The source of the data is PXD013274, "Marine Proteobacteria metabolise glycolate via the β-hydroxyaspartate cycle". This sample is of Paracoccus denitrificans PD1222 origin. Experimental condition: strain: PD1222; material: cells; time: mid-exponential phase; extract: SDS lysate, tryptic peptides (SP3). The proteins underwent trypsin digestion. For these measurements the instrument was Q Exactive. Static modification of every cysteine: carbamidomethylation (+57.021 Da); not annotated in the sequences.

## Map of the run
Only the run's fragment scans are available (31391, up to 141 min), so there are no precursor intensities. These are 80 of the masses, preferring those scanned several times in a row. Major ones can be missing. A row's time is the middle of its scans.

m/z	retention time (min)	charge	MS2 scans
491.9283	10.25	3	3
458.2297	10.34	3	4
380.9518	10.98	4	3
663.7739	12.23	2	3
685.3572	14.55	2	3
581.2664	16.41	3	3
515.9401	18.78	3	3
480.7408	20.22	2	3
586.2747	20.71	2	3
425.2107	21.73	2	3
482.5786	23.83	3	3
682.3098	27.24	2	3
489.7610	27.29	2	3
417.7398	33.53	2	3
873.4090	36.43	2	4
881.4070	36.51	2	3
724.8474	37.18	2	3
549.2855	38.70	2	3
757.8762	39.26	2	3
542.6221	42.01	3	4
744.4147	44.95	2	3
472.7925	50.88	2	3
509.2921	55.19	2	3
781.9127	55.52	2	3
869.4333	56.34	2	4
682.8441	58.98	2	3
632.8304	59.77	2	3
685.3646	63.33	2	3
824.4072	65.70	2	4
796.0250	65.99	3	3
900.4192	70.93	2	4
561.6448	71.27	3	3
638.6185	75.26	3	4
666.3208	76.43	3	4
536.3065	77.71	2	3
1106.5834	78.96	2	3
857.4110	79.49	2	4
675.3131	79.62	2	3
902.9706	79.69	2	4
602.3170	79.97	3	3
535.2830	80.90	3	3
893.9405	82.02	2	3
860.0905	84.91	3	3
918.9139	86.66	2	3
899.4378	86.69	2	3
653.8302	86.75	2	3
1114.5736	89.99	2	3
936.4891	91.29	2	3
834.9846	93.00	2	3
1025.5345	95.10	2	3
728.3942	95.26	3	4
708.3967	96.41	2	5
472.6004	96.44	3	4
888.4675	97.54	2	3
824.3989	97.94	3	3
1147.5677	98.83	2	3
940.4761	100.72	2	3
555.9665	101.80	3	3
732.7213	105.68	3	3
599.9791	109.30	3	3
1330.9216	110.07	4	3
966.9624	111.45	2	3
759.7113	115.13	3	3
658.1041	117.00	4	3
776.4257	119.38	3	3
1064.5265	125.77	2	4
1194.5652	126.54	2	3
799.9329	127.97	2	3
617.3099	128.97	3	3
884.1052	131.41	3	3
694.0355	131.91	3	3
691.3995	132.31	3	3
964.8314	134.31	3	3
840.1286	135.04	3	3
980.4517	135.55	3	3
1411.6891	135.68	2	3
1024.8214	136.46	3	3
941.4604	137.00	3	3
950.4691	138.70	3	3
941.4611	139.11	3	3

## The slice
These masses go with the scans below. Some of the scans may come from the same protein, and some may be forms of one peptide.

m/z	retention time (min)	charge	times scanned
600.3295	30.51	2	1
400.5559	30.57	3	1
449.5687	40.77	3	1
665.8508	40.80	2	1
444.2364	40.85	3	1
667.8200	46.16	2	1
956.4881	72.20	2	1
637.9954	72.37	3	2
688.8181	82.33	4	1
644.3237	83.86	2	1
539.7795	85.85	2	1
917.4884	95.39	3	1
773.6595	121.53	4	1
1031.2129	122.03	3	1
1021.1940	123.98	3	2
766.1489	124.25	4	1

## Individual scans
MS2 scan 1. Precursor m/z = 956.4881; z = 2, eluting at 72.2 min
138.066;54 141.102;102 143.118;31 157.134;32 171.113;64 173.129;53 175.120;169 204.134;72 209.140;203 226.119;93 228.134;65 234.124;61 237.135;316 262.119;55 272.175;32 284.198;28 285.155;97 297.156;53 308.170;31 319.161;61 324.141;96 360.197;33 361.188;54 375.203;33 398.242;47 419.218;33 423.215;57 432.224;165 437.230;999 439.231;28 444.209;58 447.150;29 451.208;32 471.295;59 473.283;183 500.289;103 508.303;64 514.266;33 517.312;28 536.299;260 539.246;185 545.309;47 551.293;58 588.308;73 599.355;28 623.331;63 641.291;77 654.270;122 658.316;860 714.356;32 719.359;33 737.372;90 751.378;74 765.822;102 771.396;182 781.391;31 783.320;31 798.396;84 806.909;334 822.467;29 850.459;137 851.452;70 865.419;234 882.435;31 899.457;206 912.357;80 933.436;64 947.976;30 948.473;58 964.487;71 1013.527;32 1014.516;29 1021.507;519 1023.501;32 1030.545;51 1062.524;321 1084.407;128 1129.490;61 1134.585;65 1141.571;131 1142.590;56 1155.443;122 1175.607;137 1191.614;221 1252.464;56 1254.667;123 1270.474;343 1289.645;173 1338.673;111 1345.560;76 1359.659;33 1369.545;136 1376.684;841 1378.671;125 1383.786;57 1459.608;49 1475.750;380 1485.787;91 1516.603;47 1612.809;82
Assigned peaks: [(175.120, "y(1)"), (209.140, "HV-CO internal"), (228.134, "NL internal"), (237.135, "HV internal"), (272.175, "a(2)"), (419.218, "b(3)-H2O"), (423.215, "WHV internal"), (432.224, "y(3)"), (437.230, "b(3)"), (508.303, "a(4)"), (536.299, "b(4)"), (588.308, "y(9)^2"), (623.331, "b(5)"), (641.291, "y(5)-NH3"), (658.316, "y(5)"), (719.359, "b(6)-H2O"), (737.372, "b(6)"), (771.396, "y(6)"), (798.396, "y(13)-NH3^2"), (806.909, "y(13)^2"), (822.467, "a(7)"), (850.459, "b(7)"), (882.435, "y(7)-NH3"), (899.457, "y(7)"), (947.976, "parent-NH3^2"), (948.473, "parent-NH3^2 iso1"), (1013.527, "b(8)"), (1062.524, "y(8)"), (1141.571, "b(9)"), (1175.607, "y(9)"), (1254.667, "b(10)"), (1289.645, "y(10)"), (1359.659, "y(11)-NH3"), (1376.684, "y(11)"), (1475.750, "y(12)"), (1612.809, "y(13)")]
What it could be:
#1 IWHVSNLYQIPEQER - 99%
Protein: Acetylornithine aminotransferase (argD, A1B3N9)
Probably mixed in: IGLNFVDAGDEEDGYDGK (2+, m/z 957.42): b(2) 171.113, y(2) 204.134, b(3) 284.198, y(3) 319.161, b(4) 398.242, y(5) 539.246, b(5) 545.309, y(6) 654.270, y(7) 783.320, y(8) 912.357, y(10) 1084.407, y(11) 1155.443, y(12) 1270.474, y(13) 1369.545, y(14) 1516.603

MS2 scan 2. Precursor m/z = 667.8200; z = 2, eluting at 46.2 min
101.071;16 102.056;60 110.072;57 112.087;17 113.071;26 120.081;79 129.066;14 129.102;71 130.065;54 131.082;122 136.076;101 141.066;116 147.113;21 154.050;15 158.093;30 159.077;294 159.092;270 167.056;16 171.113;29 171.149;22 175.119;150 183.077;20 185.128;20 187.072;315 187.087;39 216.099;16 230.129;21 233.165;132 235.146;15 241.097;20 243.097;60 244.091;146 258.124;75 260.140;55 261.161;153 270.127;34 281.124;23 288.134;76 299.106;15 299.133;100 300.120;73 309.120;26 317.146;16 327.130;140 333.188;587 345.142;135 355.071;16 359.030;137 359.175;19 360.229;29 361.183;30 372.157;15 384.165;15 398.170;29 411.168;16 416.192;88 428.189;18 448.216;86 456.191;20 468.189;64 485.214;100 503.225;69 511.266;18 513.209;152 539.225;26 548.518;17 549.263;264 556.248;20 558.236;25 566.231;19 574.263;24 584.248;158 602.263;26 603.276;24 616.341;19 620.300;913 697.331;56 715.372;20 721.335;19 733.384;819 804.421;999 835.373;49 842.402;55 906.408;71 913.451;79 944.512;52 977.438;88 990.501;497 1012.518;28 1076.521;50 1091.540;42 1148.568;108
Assigned peaks: [(102.056, "Imm-E"), (112.087, "Imm-R-NH3"), (158.093, "y(1)-NH3"), (159.077, "a(2)"), (159.092, "Imm-W"), (175.119, "y(1)"), (185.128, "AI internal"), (187.072, "b(2)"), (216.099, "a(3)"), (230.129, "WA-CO internal"), (244.091, "b(3)"), (258.124, "WA internal"), (260.140, "TW-CO internal"), (288.134, "TW internal"), (317.146, "a(4)"), (327.130, "b(4)-H2O"), (333.188, "y(3)"), (345.142, "b(4)"), (359.175, "TWA internal"), (416.192, "GTWA internal"), (448.216, "y(4)"), (513.209, "b(5)-H2O"), (549.263, "y(5)"), (574.263, "a(6)"), (584.248, "b(6)-H2O"), (602.263, "b(6)"), (603.276, "y(6)-NH3"), (620.300, "y(6)"), (697.331, "b(7)-H2O"), (715.372, "y(7)-H2O"), (733.384, "y(7)"), (804.421, "y(8)"), (990.501, "y(9)"), (1091.540, "y(10)"), (1148.568, "y(11)")]
What it could be:
#1 GEGTWAIATDGTR - 99%
Protein: Acetylornithine aminotransferase (argD, A1B3N9)

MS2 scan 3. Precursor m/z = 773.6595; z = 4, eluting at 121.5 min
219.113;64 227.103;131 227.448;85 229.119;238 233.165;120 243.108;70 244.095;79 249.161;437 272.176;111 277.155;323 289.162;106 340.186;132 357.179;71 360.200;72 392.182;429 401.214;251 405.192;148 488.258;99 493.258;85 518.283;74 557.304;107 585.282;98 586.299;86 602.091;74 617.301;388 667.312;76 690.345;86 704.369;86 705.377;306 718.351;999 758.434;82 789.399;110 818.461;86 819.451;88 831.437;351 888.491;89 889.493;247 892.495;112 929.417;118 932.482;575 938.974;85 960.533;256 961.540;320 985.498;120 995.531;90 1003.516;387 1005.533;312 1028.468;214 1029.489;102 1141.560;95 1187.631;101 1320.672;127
Assigned peaks: [(227.103, "PE internal"), (249.161, "a(2)"), (277.155, "b(2)"), (289.162, "y(2)"), (340.186, "PEL internal"), (357.179, "DLGA internal"), (360.200, "y(3)"), (392.182, "b(3)"), (488.258, "y(4)"), (493.258, "y(9)-H2O^2"), (617.301, "y(5)"), (690.345, "b(7)"), (718.351, "y(6)"), (831.437, "y(7)"), (932.482, "y(8)"), (938.974, "b(19)^2"), (985.498, "y(9)-H2O"), (995.531, "b(20)^2"), (1003.516, "y(9)"), (1187.631, "b(24)^2")]
What it could be:
#1 YLDLGAGIAVNALGHANPELVATLTEQANR - 90%
Protein: Acetylornithine aminotransferase (argD, A1B3N9)
Probably mixed in: DLENLAAIFGVPER (2+, m/z 772.41): b(2) 229.119, y(3) 401.214, y(5) 557.304, y(6) 704.369, y(8) 888.491

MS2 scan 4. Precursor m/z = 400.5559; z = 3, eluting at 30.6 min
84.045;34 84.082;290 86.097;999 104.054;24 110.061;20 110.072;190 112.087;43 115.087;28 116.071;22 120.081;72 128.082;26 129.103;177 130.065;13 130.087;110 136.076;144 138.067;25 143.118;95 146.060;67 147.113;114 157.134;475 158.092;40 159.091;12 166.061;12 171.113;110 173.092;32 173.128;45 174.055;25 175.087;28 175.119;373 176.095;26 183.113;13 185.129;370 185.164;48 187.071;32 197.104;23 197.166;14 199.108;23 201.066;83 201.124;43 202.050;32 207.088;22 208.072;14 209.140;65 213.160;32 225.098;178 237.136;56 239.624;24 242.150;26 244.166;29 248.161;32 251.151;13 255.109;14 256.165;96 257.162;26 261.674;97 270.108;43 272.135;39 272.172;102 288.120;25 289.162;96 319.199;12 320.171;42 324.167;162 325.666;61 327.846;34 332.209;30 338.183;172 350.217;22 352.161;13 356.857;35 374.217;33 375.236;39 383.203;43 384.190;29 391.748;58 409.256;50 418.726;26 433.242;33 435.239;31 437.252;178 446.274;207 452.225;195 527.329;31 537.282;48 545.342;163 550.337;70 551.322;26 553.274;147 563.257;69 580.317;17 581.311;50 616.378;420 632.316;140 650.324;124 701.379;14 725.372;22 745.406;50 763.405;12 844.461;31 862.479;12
Assigned peaks: [(86.097, "Imm-L/I"), (110.072, "Imm-H"), (112.087, "Imm-R-NH3"), (136.076, "Imm-Y"), (158.092, "y(1)-NH3"), (173.128, "a(2)"), (175.119, "y(1)"), (183.113, "b(2)-H2O"), (201.124, "b(2)"), (272.135, "y(2)-NH3"), (289.162, "y(2)"), (320.171, "b(3)-H2O"), (324.167, "SHV internal"), (325.666, "y(5)^2"), (338.183, "b(3)"), (350.217, "HVL internal"), (409.256, "a(4)"), (437.252, "b(4)"), (452.225, "y(3)"), (550.337, "b(5)"), (553.274, "y(4)"), (632.316, "y(5)-H2O"), (650.324, "y(5)"), (745.406, "y(6)-H2O"), (763.405, "y(6)"), (844.461, "y(7)-H2O"), (862.479, "y(7)")]
What it could be:
#1 ISHVLPTYNR - 99%
Protein: Acetylornithine aminotransferase (argD, A1B3N9)
Probably mixed in: ALAVATVR (2+, m/z 400.75): b(2) 185.129, b(3) 256.165, y(3) 375.236, y(4) 446.274, y(5) 545.342, y(6) 616.378

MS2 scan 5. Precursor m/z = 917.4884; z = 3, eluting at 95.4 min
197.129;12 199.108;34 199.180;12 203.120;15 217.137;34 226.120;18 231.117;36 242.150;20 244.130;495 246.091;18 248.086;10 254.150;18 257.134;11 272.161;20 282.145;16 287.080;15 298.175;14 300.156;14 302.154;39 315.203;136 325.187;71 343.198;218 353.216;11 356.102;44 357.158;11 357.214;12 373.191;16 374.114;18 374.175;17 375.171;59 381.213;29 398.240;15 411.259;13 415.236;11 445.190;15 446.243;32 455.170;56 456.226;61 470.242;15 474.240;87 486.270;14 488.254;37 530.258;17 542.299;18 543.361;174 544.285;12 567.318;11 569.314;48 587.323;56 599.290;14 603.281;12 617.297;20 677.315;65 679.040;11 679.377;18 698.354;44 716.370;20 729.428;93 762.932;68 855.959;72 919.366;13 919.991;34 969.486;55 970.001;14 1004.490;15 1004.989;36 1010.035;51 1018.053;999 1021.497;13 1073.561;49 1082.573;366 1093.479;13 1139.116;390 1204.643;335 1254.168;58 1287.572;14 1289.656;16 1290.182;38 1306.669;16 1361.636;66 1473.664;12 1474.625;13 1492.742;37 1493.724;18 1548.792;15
Assigned peaks: [(197.129, "PV internal"), (203.120, "VM-CO internal"), (226.120, "b(3)-H2O"), (231.117, "VM internal"), (242.150, "AAV internal"), (244.130, "b(3)"), (298.175, "PLS internal"), (300.156, "ADL internal"), (302.154, "AVM internal"), (315.203, "a(4)"), (325.187, "b(4)-H2O"), (343.198, "b(4)"), (373.191, "AAVM internal"), (374.175, "MLE internal"), (415.236, "AVML internal"), (446.243, "a(5)"), (456.226, "b(5)-H2O"), (474.240, "b(5)"), (543.361, "y(5)"), (569.314, "b(6)-H2O"), (587.323, "b(6)"), (698.354, "b(7)-H2O"), (716.370, "b(7)"), (729.428, "y(7)"), (762.932, "y(15)^2"), (855.959, "y(17)^2"), (919.991, "y(18)^2"), (1018.053, "y(20)^2"), (1073.561, "y(21)-H2O^2"), (1082.573, "y(21)^2"), (1139.116, "y(22)^2"), (1204.643, "y(23)^2"), (1254.168, "y(24)^2")]
What it could be:
#1 TAAVMLEPVQGEGGIRPLSDADLAAIR - 90%
Protein: Acetylornithine aminotransferase (argD, A1B3N9)

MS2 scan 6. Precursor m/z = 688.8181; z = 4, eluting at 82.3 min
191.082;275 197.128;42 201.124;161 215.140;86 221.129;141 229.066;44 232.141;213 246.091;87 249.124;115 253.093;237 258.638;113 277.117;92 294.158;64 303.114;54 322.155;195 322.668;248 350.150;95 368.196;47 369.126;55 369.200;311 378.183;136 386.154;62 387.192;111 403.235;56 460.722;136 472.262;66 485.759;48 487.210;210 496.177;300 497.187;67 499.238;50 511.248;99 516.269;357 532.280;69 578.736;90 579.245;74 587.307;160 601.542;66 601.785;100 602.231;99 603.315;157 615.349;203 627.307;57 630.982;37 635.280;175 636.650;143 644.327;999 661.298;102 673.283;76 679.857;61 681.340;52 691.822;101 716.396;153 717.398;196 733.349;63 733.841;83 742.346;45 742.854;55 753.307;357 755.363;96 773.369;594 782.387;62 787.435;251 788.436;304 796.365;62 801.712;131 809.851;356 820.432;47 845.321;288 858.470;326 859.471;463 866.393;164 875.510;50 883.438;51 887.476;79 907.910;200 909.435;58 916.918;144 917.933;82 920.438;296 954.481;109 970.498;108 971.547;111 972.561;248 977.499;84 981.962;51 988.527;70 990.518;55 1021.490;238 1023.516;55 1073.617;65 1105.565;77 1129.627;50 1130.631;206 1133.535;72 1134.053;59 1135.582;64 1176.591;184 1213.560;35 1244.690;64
Assigned peaks: [(197.128, "LT-H2O internal"), (215.140, "LT internal"), (221.129, "TF-CO internal"), (232.141, "y(2)"), (249.124, "TF internal"), (253.093, "HD internal"), (258.638, "y(4)^2"), (277.117, "FE internal"), (294.158, "y(5)^2"), (322.155, "a(2)"), (322.668, "y(6)^2"), (350.150, "b(2)"), (369.200, "y(3)"), (378.183, "y(7)-H2O^2"), (387.192, "y(7)^2"), (460.722, "y(8)^2"), (487.210, "b(3)"), (499.238, "y(4)-NH3"), (511.248, "y(9)^2"), (516.269, "y(4)"), (587.307, "y(5)"), (602.231, "b(4)"), (627.307, "y(6)-NH3"), (636.650, "y(16)^3"), (644.327, "y(6)"), (661.298, "PDRYE internal"), (673.283, "b(5)"), (679.857, "y(12)-H2O^2"), (753.307, "b(12)^2"), (755.363, "y(7)-H2O"), (773.369, "y(7)"), (801.712, "y(21)^3"), (809.851, "b(13)^2"), (845.321, "b(7)"), (866.393, "b(14)^2"), (907.910, "b(15)-H2O^2"), (916.918, "b(15)^2"), (920.438, "y(8)"), (954.481, "y(16)^2"), (1021.490, "y(9)"), (1133.535, "y(20)^2")]
What it could be:
#1 YWHDAGDPDRYEILTFEGAFHGR - 99%
Protein: Acetylornithine aminotransferase (argD, A1B3N9)
Probably mixed in: MNGTLAALAEIDR (2+, m/z 687.86): b(2) 246.091, b(3) 303.114, y(5) 603.315, y(6) 716.396, y(7) 787.435, y(8) 858.470, y(11) 1129.627

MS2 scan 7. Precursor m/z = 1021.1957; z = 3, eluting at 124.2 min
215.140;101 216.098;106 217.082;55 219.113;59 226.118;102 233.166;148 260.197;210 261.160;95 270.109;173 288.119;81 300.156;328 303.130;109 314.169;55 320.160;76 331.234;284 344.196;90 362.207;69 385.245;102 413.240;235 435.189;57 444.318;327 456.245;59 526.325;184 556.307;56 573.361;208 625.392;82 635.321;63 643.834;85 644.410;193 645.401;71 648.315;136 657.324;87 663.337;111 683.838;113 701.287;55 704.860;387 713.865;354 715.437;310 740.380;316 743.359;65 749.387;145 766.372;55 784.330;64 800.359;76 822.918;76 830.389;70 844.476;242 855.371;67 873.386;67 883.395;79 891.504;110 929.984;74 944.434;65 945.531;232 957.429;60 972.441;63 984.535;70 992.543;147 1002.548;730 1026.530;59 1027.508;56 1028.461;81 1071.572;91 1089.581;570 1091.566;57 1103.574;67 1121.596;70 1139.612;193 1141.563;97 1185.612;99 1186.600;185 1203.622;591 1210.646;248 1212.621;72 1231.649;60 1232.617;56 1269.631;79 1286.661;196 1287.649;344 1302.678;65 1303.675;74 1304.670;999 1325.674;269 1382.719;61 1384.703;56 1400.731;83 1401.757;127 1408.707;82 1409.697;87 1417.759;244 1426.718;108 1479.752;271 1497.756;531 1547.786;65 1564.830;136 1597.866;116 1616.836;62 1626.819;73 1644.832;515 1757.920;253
Assigned peaks: [(215.140, "IT internal"), (216.098, "TN internal"), (217.082, "DT internal"), (219.113, "FA internal"), (233.166, "FI-CO internal"), (260.197, "y(2)"), (261.160, "FI internal"), (270.109, "ADT-H2O internal"), (288.119, "ADT internal"), (300.156, "b(3)"), (303.130, "TNS internal"), (314.169, "AEL internal"), (320.160, "TFA internal"), (331.234, "y(3)"), (344.196, "FIT-H2O internal"), (362.207, "FIT internal"), (385.245, "a(4)"), (413.240, "b(4)"), (435.189, "TFAD internal"), (444.318, "y(4)"), (526.325, "b(5)"), (573.361, "y(5)"), (625.392, "b(6)"), (643.834, "y(13)-H2O^2"), (663.337, "b(12)^2"), (704.860, "b(13)-H2O^2"), (713.865, "b(13)^2"), (715.437, "y(7)"), (740.380, "b(14)-H2O^2"), (749.387, "b(14)^2"), (822.918, "b(15)^2"), (844.476, "y(8)"), (891.504, "b(8)"), (929.984, "b(17)^2"), (945.531, "y(9)"), (984.535, "y(10)-H2O"), (992.543, "b(9)"), (1002.548, "y(10)"), (1026.530, "y(20)-H2O^2"), (1071.572, "y(11)-H2O"), (1089.581, "y(11)"), (1121.596, "b(10)-H2O"), (1139.612, "b(10)"), (1185.612, "y(12)-H2O"), (1186.600, "y(12)-NH3"), (1203.622, "y(12)"), (1210.646, "b(11)"), (1286.661, "y(13)-H2O"), (1287.649, "y(13)-NH3"), (1304.670, "y(13)"), (1325.674, "b(12)"), (1400.731, "y(14)-NH3"), (1408.707, "b(13)-H2O"), (1417.759, "y(14)"), (1426.718, "b(13)"), (1479.752, "b(14)-H2O"), (1497.756, "b(14)"), (1547.786, "y(15)-NH3"), (1564.830, "y(15)"), (1616.836, "a(15)"), (1626.819, "b(15)-H2O"), (1644.832, "b(15)"), (1757.920, "b(16)")]
What it could be:
#1 LADLLVEHTFADTAFITNSGTEAAELAIK - 99%
Protein: Acetylornithine aminotransferase (argD, A1B3N9)

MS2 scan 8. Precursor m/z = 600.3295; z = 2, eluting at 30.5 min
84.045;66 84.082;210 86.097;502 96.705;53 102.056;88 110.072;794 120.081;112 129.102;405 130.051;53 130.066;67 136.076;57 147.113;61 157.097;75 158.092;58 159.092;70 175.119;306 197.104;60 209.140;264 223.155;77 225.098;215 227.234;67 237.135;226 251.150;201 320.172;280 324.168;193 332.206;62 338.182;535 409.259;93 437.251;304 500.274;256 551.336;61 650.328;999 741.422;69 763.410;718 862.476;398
Same neutral mass as scan 4, at another charge and at about the same time. Shared peaks include scan 4's b(3), b(4), y(1), y(5), y(6) and y(7).
Assigned peaks: [(86.097, "Imm-L/I"), (110.072, "Imm-H"), (136.076, "Imm-Y"), (158.092, "y(1)-NH3"), (175.119, "y(1)"), (197.104, "SH-CO internal"), (209.140, "HV-CO internal"), (225.098, "SH internal"), (237.135, "HV internal"), (320.172, "b(3)-H2O"), (324.168, "SHV internal"), (338.182, "b(3)"), (409.259, "a(4)"), (437.251, "b(4)"), (500.274, "y(8)^2"), (650.328, "y(5)"), (763.410, "y(6)"), (862.476, "y(7)")]
What it could be:
#1 ISHVLPTYNR - 99%
Protein: Acetylornithine aminotransferase (argD, A1B3N9)

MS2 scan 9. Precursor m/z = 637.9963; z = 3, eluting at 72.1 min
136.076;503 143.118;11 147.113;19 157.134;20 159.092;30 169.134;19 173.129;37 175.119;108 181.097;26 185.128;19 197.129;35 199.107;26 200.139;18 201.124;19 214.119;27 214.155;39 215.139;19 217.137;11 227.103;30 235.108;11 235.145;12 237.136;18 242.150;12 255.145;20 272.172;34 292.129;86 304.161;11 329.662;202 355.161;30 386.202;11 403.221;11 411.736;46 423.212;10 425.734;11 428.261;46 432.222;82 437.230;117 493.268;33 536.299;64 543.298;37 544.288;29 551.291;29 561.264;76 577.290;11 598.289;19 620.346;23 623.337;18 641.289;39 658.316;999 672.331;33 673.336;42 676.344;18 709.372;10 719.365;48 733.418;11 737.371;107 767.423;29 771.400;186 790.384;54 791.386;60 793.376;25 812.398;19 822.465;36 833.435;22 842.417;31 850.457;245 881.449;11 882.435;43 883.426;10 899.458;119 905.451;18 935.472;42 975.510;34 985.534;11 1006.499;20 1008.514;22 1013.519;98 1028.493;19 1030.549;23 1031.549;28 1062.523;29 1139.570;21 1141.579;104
Same neutral mass as scan 1, at another charge and at about the same time. Shared peaks include scan 1's b(8), b(9), y(1), y(3), y(5), y(6), y(7) and y(8).
Assigned peaks: [(136.076, "Imm-Y"), (159.092, "Imm-W"), (175.119, "y(1)"), (199.107, "PE-CO internal"), (214.155, "QI-CO internal"), (227.103, "PE internal"), (237.136, "HV internal"), (242.150, "QI internal"), (292.129, "YQ internal"), (304.161, "y(2)"), (329.662, "y(5)^2"), (355.161, "PEQ internal"), (386.202, "y(6)^2"), (423.212, "WHV internal"), (425.734, "b(7)^2"), (432.222, "y(3)"), (437.230, "b(3)"), (536.299, "b(4)"), (561.264, "y(4)"), (623.337, "b(5)"), (641.289, "y(5)-NH3"), (658.316, "y(5)"), (719.365, "b(6)-H2O"), (737.371, "b(6)"), (771.400, "y(6)"), (822.465, "a(7)"), (833.435, "b(7)-NH3"), (850.457, "b(7)"), (881.449, "y(7)-H2O"), (882.435, "y(7)-NH3"), (899.458, "y(7)"), (1013.519, "b(8)"), (1062.523, "y(8)"), (1141.579, "b(9)")]
What it could be:
#1 IWHVSNLYQIPEQER - 99%
Protein: Acetylornithine aminotransferase (argD, A1B3N9)

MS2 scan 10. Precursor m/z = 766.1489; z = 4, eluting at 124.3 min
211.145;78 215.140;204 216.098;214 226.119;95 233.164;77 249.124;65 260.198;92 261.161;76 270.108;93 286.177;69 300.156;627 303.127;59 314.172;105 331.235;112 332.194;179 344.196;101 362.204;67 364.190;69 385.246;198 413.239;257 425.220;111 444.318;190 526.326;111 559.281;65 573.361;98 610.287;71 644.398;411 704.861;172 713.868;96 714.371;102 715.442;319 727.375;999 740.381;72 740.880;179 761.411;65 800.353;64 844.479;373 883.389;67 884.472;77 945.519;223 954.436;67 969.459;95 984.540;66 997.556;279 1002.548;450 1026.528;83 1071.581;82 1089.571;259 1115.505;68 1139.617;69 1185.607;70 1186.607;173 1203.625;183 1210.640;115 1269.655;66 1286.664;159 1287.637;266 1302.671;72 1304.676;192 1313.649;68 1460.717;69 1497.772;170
Same neutral mass as scan 7, at another charge and at about the same time. Shared peaks include scan 7's y(5), y(7), y(8), y(9), y(10), y(11), y(12) and y(13).
Assigned peaks: [(215.140, "IT internal"), (216.098, "TN internal"), (233.164, "FI-CO internal"), (249.124, "TF internal"), (260.198, "y(2)"), (261.161, "FI internal"), (300.156, "b(3)"), (314.172, "AEL internal"), (331.235, "y(3)"), (385.246, "a(4)"), (413.239, "b(4)"), (444.318, "y(4)"), (526.326, "b(5)"), (573.361, "y(5)"), (644.398, "y(6)"), (704.861, "b(13)-H2O^2"), (713.868, "b(13)^2"), (714.371, "b(13)^2 iso1"), (715.442, "y(7)"), (740.381, "b(14)-H2O^2"), (844.479, "y(8)"), (945.519, "y(9)"), (984.540, "y(10)-H2O"), (1002.548, "y(10)"), (1026.528, "y(20)-H2O^2"), (1071.581, "y(11)-H2O"), (1089.571, "y(11)"), (1139.617, "b(10)"), (1185.607, "y(12)-H2O"), (1186.607, "y(12)-NH3"), (1203.625, "y(12)"), (1210.640, "b(11)"), (1286.664, "y(13)-H2O"), (1287.637, "y(13)-NH3"), (1304.676, "y(13)"), (1497.772, "b(14)")]
What it could be:
#1 LADLLVEHTFADTAFITNSGTEAAELAIK - 99%
Protein: Acetylornithine aminotransferase (argD, A1B3N9)

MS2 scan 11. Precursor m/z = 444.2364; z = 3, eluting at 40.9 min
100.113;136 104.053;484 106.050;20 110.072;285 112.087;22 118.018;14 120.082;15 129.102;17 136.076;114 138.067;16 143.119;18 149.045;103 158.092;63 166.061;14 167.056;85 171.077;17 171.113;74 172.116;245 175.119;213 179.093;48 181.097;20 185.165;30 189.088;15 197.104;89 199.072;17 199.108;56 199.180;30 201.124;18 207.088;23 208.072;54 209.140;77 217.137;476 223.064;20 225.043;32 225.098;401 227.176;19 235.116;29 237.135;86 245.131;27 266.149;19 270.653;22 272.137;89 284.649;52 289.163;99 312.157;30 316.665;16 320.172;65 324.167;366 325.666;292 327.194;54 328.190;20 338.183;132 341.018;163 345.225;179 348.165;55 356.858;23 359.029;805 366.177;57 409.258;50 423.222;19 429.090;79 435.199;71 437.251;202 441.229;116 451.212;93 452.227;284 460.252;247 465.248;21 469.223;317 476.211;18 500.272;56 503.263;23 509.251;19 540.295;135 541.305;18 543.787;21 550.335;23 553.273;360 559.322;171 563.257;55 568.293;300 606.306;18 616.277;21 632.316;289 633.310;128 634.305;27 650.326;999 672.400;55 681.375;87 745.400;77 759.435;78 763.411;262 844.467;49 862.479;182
Against scan 4, this peptide measures about 131.04 Da heavier. The peaks in common include scan 4's y(1), y(2), y(3), y(4), y(5), y(5)^2, y(6) and y(7). Moved by the same mass: that scan's b(3) to 469.223 (b(4) here), b(4) to 568.293 (b(5) here), b(5) to 681.375 (b(6) here).
Assigned peaks: [(104.053, "Imm-M"), (110.072, "Imm-H"), (112.087, "Imm-R-NH3"), (136.076, "Imm-Y"), (158.092, "y(1)-NH3"), (171.113, "PT-CO internal"), (175.119, "y(1)"), (181.097, "PT-H2O internal"), (197.104, "SH-CO internal"), (199.108, "PT internal"), (201.124, "IS internal"), (207.088, "SH-H2O internal"), (209.140, "HV-CO internal"), (217.137, "a(2)"), (225.098, "SH internal"), (235.116, "b(4)^2"), (237.135, "HV internal"), (245.131, "b(2)"), (272.137, "y(2)-NH3"), (284.649, "b(5)^2"), (289.163, "y(2)"), (316.665, "y(5)-H2O^2"), (320.172, "ISH-H2O internal"), (324.167, "SHV internal"), (325.666, "y(5)^2"), (338.183, "ISH internal"), (435.199, "y(3)-NH3"), (437.251, "ISHV internal"), (441.229, "a(4)"), (451.212, "b(4)-H2O"), (452.227, "y(3)"), (469.223, "b(4)"), (476.211, "PTYN internal"), (500.272, "y(8)^2"), (540.295, "a(5)"), (543.787, "y(9)^2"), (553.273, "y(4)"), (568.293, "b(5)"), (632.316, "y(5)-H2O"), (650.326, "y(5)"), (681.375, "b(6)"), (745.400, "y(6)-H2O"), (763.411, "y(6)"), (844.467, "y(7)-H2O"), (862.479, "y(7)")]
What it could be:
#1 MISHVLPTYNR - 99%
Protein: Acetylornithine aminotransferase (argD, A1B3N9)
Probably mixed in: ESLVDGIR (2+, m/z 444.74): y(3) 345.225, y(4) 460.252, y(5) 559.322, y(6) 672.400, y(7) 759.435

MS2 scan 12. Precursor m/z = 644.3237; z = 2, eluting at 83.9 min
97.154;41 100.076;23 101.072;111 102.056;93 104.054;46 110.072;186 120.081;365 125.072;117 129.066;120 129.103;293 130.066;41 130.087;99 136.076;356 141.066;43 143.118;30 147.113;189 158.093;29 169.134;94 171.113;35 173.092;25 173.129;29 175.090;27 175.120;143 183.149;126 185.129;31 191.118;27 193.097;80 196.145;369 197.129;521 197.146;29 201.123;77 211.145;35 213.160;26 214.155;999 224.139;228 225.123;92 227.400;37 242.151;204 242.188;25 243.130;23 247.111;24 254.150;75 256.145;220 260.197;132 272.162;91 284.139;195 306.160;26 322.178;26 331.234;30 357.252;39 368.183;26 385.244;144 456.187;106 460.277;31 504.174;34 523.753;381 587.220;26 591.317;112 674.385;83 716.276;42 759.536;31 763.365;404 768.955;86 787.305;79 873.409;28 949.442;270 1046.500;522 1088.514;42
Assigned peaks: [(101.072, "a(1)"), (102.056, "Imm-E"), (104.054, "Imm-M"), (129.103, "y(1)-H2O"), (130.087, "y(1)-NH3"), (147.113, "y(1)"), (183.149, "LP-CO internal"), (185.129, "AL internal"), (211.145, "LP internal"), (214.155, "a(2)"), (224.139, "b(2)-H2O"), (225.123, "b(2)-NH3"), (242.151, "b(2)"), (242.188, "y(2)-H2O"), (256.145, "PW-CO internal"), (260.197, "y(2)"), (284.139, "PW internal"), (322.178, "b(3)-NH3"), (331.234, "y(3)"), (456.187, "PWGD internal"), (460.277, "y(4)"), (523.753, "y(9)^2"), (591.317, "y(5)"), (716.276, "PWGDME internal"), (763.365, "y(7)"), (949.442, "y(8)"), (1046.500, "y(9)")]
What it could be:
#1 QLPWGDMEALK - 99%
Protein: Acetylornithine aminotransferase (argD, A1B3N9)

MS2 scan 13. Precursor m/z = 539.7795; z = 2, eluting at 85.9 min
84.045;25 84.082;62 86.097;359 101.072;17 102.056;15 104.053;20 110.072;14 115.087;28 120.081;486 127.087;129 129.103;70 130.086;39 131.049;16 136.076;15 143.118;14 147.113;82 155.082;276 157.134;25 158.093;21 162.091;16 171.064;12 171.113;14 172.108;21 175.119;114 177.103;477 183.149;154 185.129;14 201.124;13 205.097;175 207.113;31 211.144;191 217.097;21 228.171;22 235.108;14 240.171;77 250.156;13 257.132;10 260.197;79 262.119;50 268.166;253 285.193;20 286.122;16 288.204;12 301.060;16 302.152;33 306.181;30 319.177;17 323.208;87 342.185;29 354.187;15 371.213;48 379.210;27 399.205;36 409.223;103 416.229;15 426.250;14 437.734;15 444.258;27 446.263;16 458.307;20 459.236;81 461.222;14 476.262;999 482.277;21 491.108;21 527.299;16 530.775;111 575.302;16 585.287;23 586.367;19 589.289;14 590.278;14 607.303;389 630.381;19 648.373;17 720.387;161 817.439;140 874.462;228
Assigned peaks: [(86.097, "Imm-L/I"), (104.053, "Imm-M"), (120.081, "Imm-F"), (127.087, "GP-CO internal"), (155.082, "GP internal"), (158.093, "y(1)-NH3"), (175.119, "y(1)"), (177.103, "a(2)"), (183.149, "PL-CO internal"), (205.097, "b(2)"), (211.144, "PL internal"), (262.119, "b(3)"), (268.166, "GPL internal"), (286.122, "MPG internal"), (302.152, "FGP internal"), (342.185, "PLM internal"), (379.210, "y(3)"), (399.205, "GPLM internal"), (409.223, "y(7)^2"), (437.734, "y(8)^2"), (459.236, "y(4)-NH3"), (476.262, "y(4)"), (530.775, "parent-H2O^2"), (585.287, "b(6)-H2O"), (590.278, "y(5)-NH3"), (607.303, "y(5)"), (720.387, "y(6)"), (817.439, "y(7)"), (874.462, "y(8)")]
What it could be:
#1 GFGPLMPGFR - 99%
Protein: Acetylornithine aminotransferase (argD, A1B3N9)

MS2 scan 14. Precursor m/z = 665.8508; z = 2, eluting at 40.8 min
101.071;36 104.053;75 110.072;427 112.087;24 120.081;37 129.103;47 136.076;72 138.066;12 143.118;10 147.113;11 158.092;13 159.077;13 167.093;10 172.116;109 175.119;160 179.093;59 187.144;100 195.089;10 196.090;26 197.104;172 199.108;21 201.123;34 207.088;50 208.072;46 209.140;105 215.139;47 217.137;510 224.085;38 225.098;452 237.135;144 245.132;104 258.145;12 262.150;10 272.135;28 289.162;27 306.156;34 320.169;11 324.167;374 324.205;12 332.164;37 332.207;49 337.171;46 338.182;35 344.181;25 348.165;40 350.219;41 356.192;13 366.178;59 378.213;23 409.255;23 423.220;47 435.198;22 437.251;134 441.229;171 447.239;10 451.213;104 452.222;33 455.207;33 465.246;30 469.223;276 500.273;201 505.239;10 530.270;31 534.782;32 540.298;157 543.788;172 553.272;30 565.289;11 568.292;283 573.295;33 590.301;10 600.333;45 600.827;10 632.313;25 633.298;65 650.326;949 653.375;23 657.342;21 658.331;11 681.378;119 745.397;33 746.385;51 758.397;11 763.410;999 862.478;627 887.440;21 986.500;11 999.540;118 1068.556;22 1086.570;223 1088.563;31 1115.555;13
The same neutral mass as scan 11, in a different charge state and at about the same time. Shared peaks include that scan's y(2), y(3), y(4), y(5), y(6), y(7), y(8)^2 and y(9)^2.
Assigned peaks: [(104.053, "Imm-M"), (110.072, "Imm-H"), (112.087, "Imm-R-NH3"), (136.076, "Imm-Y"), (158.092, "y(1)-NH3"), (175.119, "y(1)"), (197.104, "SH-CO internal"), (199.108, "PT internal"), (201.123, "IS internal"), (207.088, "SH-H2O internal"), (209.140, "HV-CO internal"), (217.137, "a(2)"), (225.098, "SH internal"), (237.135, "HV internal"), (245.132, "b(2)"), (272.135, "y(2)-NH3"), (289.162, "y(2)"), (306.156, "SHV-H2O internal"), (324.167, "SHV internal"), (332.164, "b(3)"), (338.182, "ISH internal"), (350.219, "HVL internal"), (435.198, "y(3)-NH3"), (437.251, "ISHV internal"), (441.229, "a(4)"), (451.213, "b(4)-H2O"), (452.222, "y(3)"), (469.223, "b(4)"), (500.273, "y(8)^2"), (534.782, "y(9)-H2O^2"), (540.298, "a(5)"), (543.788, "y(9)^2"), (553.272, "y(4)"), (568.292, "b(5)"), (600.333, "y(10)^2"), (632.313, "y(5)-H2O"), (633.298, "y(5)-NH3"), (650.326, "y(5)"), (657.342, "parent-NH3^2"), (681.378, "b(6)"), (745.397, "y(6)-H2O"), (746.385, "y(6)-NH3"), (763.410, "y(6)"), (862.478, "y(7)"), (999.540, "y(8)"), (1068.556, "y(9)-H2O"), (1086.570, "y(9)")]
What it could be:
#1 MISHVLPTYNR - 99%
Protein: Acetylornithine aminotransferase (argD, A1B3N9)

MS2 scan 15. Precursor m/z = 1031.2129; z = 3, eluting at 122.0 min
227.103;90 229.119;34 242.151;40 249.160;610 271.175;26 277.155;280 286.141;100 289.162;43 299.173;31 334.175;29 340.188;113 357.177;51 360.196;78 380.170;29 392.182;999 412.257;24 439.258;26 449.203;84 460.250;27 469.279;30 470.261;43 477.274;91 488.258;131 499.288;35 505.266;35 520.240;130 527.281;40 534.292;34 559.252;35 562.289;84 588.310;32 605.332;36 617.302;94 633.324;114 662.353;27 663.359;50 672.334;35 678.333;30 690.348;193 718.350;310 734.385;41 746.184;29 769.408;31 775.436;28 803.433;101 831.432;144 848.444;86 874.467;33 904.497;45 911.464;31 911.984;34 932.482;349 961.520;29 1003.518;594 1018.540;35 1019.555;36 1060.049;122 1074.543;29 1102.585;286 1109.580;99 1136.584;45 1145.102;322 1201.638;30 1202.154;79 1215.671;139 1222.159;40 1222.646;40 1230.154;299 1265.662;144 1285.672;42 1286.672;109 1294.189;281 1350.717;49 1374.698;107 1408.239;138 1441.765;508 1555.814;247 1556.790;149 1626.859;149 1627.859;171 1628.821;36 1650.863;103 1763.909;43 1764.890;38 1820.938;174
Same neutral mass as scan 3, in a different charge state and at about the same time. The peaks in common include scan 3's y(2), y(3), y(4), y(5), y(6), y(7), y(8) and y(9).
Assigned peaks: [(227.103, "PE internal"), (229.119, "LD internal"), (242.151, "LGA internal"), (249.160, "a(2)"), (277.155, "b(2)"), (286.141, "DLG internal"), (289.162, "y(2)"), (299.173, "NAL internal"), (340.188, "PEL internal"), (357.177, "DLGA internal"), (360.196, "y(3)"), (380.170, "GHAN internal"), (392.182, "b(3)"), (439.258, "PELV internal"), (477.274, "a(4)"), (488.258, "y(4)"), (505.266, "b(4)"), (534.292, "a(5)"), (562.289, "b(5)"), (605.332, "a(6)"), (617.302, "y(5)"), (633.324, "b(6)"), (662.353, "a(7)"), (672.334, "b(7)-H2O"), (690.348, "b(7)"), (718.350, "y(6)"), (769.408, "y(14)-H2O^2"), (775.436, "a(8)"), (803.433, "b(8)"), (831.432, "y(7)"), (874.467, "b(9)"), (932.482, "y(8)"), (1003.518, "y(9)"), (1060.049, "y(20)^2"), (1102.585, "y(10)"), (1109.580, "y(21)^2"), (1136.584, "y(22)-NH3^2"), (1145.102, "y(22)^2"), (1201.638, "y(23)^2"), (1215.671, "y(11)"), (1230.154, "y(24)^2"), (1265.662, "y(25)^2"), (1285.672, "y(26)-NH3^2"), (1294.189, "y(26)^2"), (1350.717, "y(27)^2"), (1408.239, "y(28)^2"), (1441.765, "y(13)"), (1555.814, "y(14)"), (1626.859, "y(15)"), (1627.859, "y(15) iso1"), (1650.863, "b(17)"), (1763.909, "y(16)"), (1820.938, "y(17)")]
What it could be:
#1 YLDLGAGIAVNALGHANPELVATLTEQANR - 99%
Protein: Acetylornithine aminotransferase (argD, A1B3N9)

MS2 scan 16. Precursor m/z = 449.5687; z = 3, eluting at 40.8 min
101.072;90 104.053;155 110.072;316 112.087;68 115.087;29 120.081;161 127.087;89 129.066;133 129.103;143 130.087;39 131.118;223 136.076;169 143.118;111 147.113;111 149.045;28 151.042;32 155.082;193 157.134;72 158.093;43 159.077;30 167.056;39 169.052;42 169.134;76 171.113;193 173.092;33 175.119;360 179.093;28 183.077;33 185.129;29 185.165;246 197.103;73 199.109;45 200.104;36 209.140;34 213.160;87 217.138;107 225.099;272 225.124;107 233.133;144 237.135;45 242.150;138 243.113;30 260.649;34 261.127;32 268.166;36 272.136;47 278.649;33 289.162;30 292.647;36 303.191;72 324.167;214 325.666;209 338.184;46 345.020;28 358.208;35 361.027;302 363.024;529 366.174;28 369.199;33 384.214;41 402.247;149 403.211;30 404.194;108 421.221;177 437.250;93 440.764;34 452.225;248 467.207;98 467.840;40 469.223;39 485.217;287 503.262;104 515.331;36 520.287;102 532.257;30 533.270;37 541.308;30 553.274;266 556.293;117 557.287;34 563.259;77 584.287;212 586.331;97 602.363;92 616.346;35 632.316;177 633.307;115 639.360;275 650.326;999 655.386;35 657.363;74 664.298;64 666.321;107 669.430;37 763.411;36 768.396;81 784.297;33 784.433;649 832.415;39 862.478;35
Against scan 11, the neutral mass is about 16.00 Da heavier. Shared peaks include scan 11's y(1), y(2), y(3), y(4), y(5), y(5)^2, y(6) and y(7). Shifted by that mass, divided by the ion's charge: that scan's b(2) to 261.127, b(4) to 485.217, b(4)^2 to 243.113, b(5) to 584.287, b(5)^2 to 292.647.
Assigned peaks: [(104.053, "Imm-M"), (110.072, "Imm-H"), (112.087, "Imm-R-NH3"), (136.076, "Imm-Y"), (158.093, "y(1)-NH3"), (175.119, "y(1)"), (233.133, "a(2)"), (243.113, "b(4)^2"), (261.127, "b(2)"), (272.136, "y(2)-NH3"), (289.162, "y(2)"), (292.647, "b(5)^2"), (324.167, "SHV internal"), (325.666, "y(5)^2"), (338.184, "ISH internal"), (421.221, "b(4)-CH4SO"), (437.250, "ISHV internal"), (452.225, "y(3)"), (467.207, "b(4)-H2O"), (485.217, "b(4)"), (520.287, "b(5)-CH4SO"), (553.274, "y(4)"), (556.293, "a(5)"), (584.287, "b(5)"), (632.316, "y(5)-H2O"), (650.326, "y(5)"), (763.411, "y(6)"), (862.478, "y(7)")]
What it could be:
#1 M(+15.99)ISHVLPTYNR - 99%
Protein: Acetylornithine aminotransferase (argD, A1B3N9)

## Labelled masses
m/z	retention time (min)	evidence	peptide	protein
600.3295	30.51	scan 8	ISHVLPTYNR	argD
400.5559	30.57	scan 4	ISHVLPTYNR	argD
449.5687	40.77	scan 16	M(+15.99)ISHVLPTYNR	argD
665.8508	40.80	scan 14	MISHVLPTYNR	argD
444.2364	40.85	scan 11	MISHVLPTYNR	argD
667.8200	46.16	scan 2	GEGTWAIATDGTR	argD
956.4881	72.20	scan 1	IWHVSNLYQIPEQER	argD
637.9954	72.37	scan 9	IWHVSNLYQIPEQER	argD
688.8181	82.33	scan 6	YWHDAGDPDRYEILTFEGAFHGR	argD
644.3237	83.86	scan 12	QLPWGDMEALK	argD
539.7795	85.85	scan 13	GFGPLMPGFR	argD
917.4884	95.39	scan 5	TAAVMLEPVQGEGGIRPLSDADLAAIR	argD
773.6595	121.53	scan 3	YLDLGAGIAVNALGHANPELVATLTEQANR	argD
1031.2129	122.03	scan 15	YLDLGAGIAVNALGHANPELVATLTEQANR	argD
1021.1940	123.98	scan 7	LADLLVEHTFADTAFITNSGTEAAELAIK	argD
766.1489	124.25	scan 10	LADLLVEHTFADTAFITNSGTEAAELAIK	argD

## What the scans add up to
- Scans 1, 2, 3, 4, 5, 6, 7, 8, 9, 10, 11, 12, 13, 14, 15 and 16: 10 peptides of Acetylornithine aminotransferase (argD, A1B3N9). These scans cover residues 1-11, 19-105, 110-132, 148-168 and 175-201 of its 390 residues.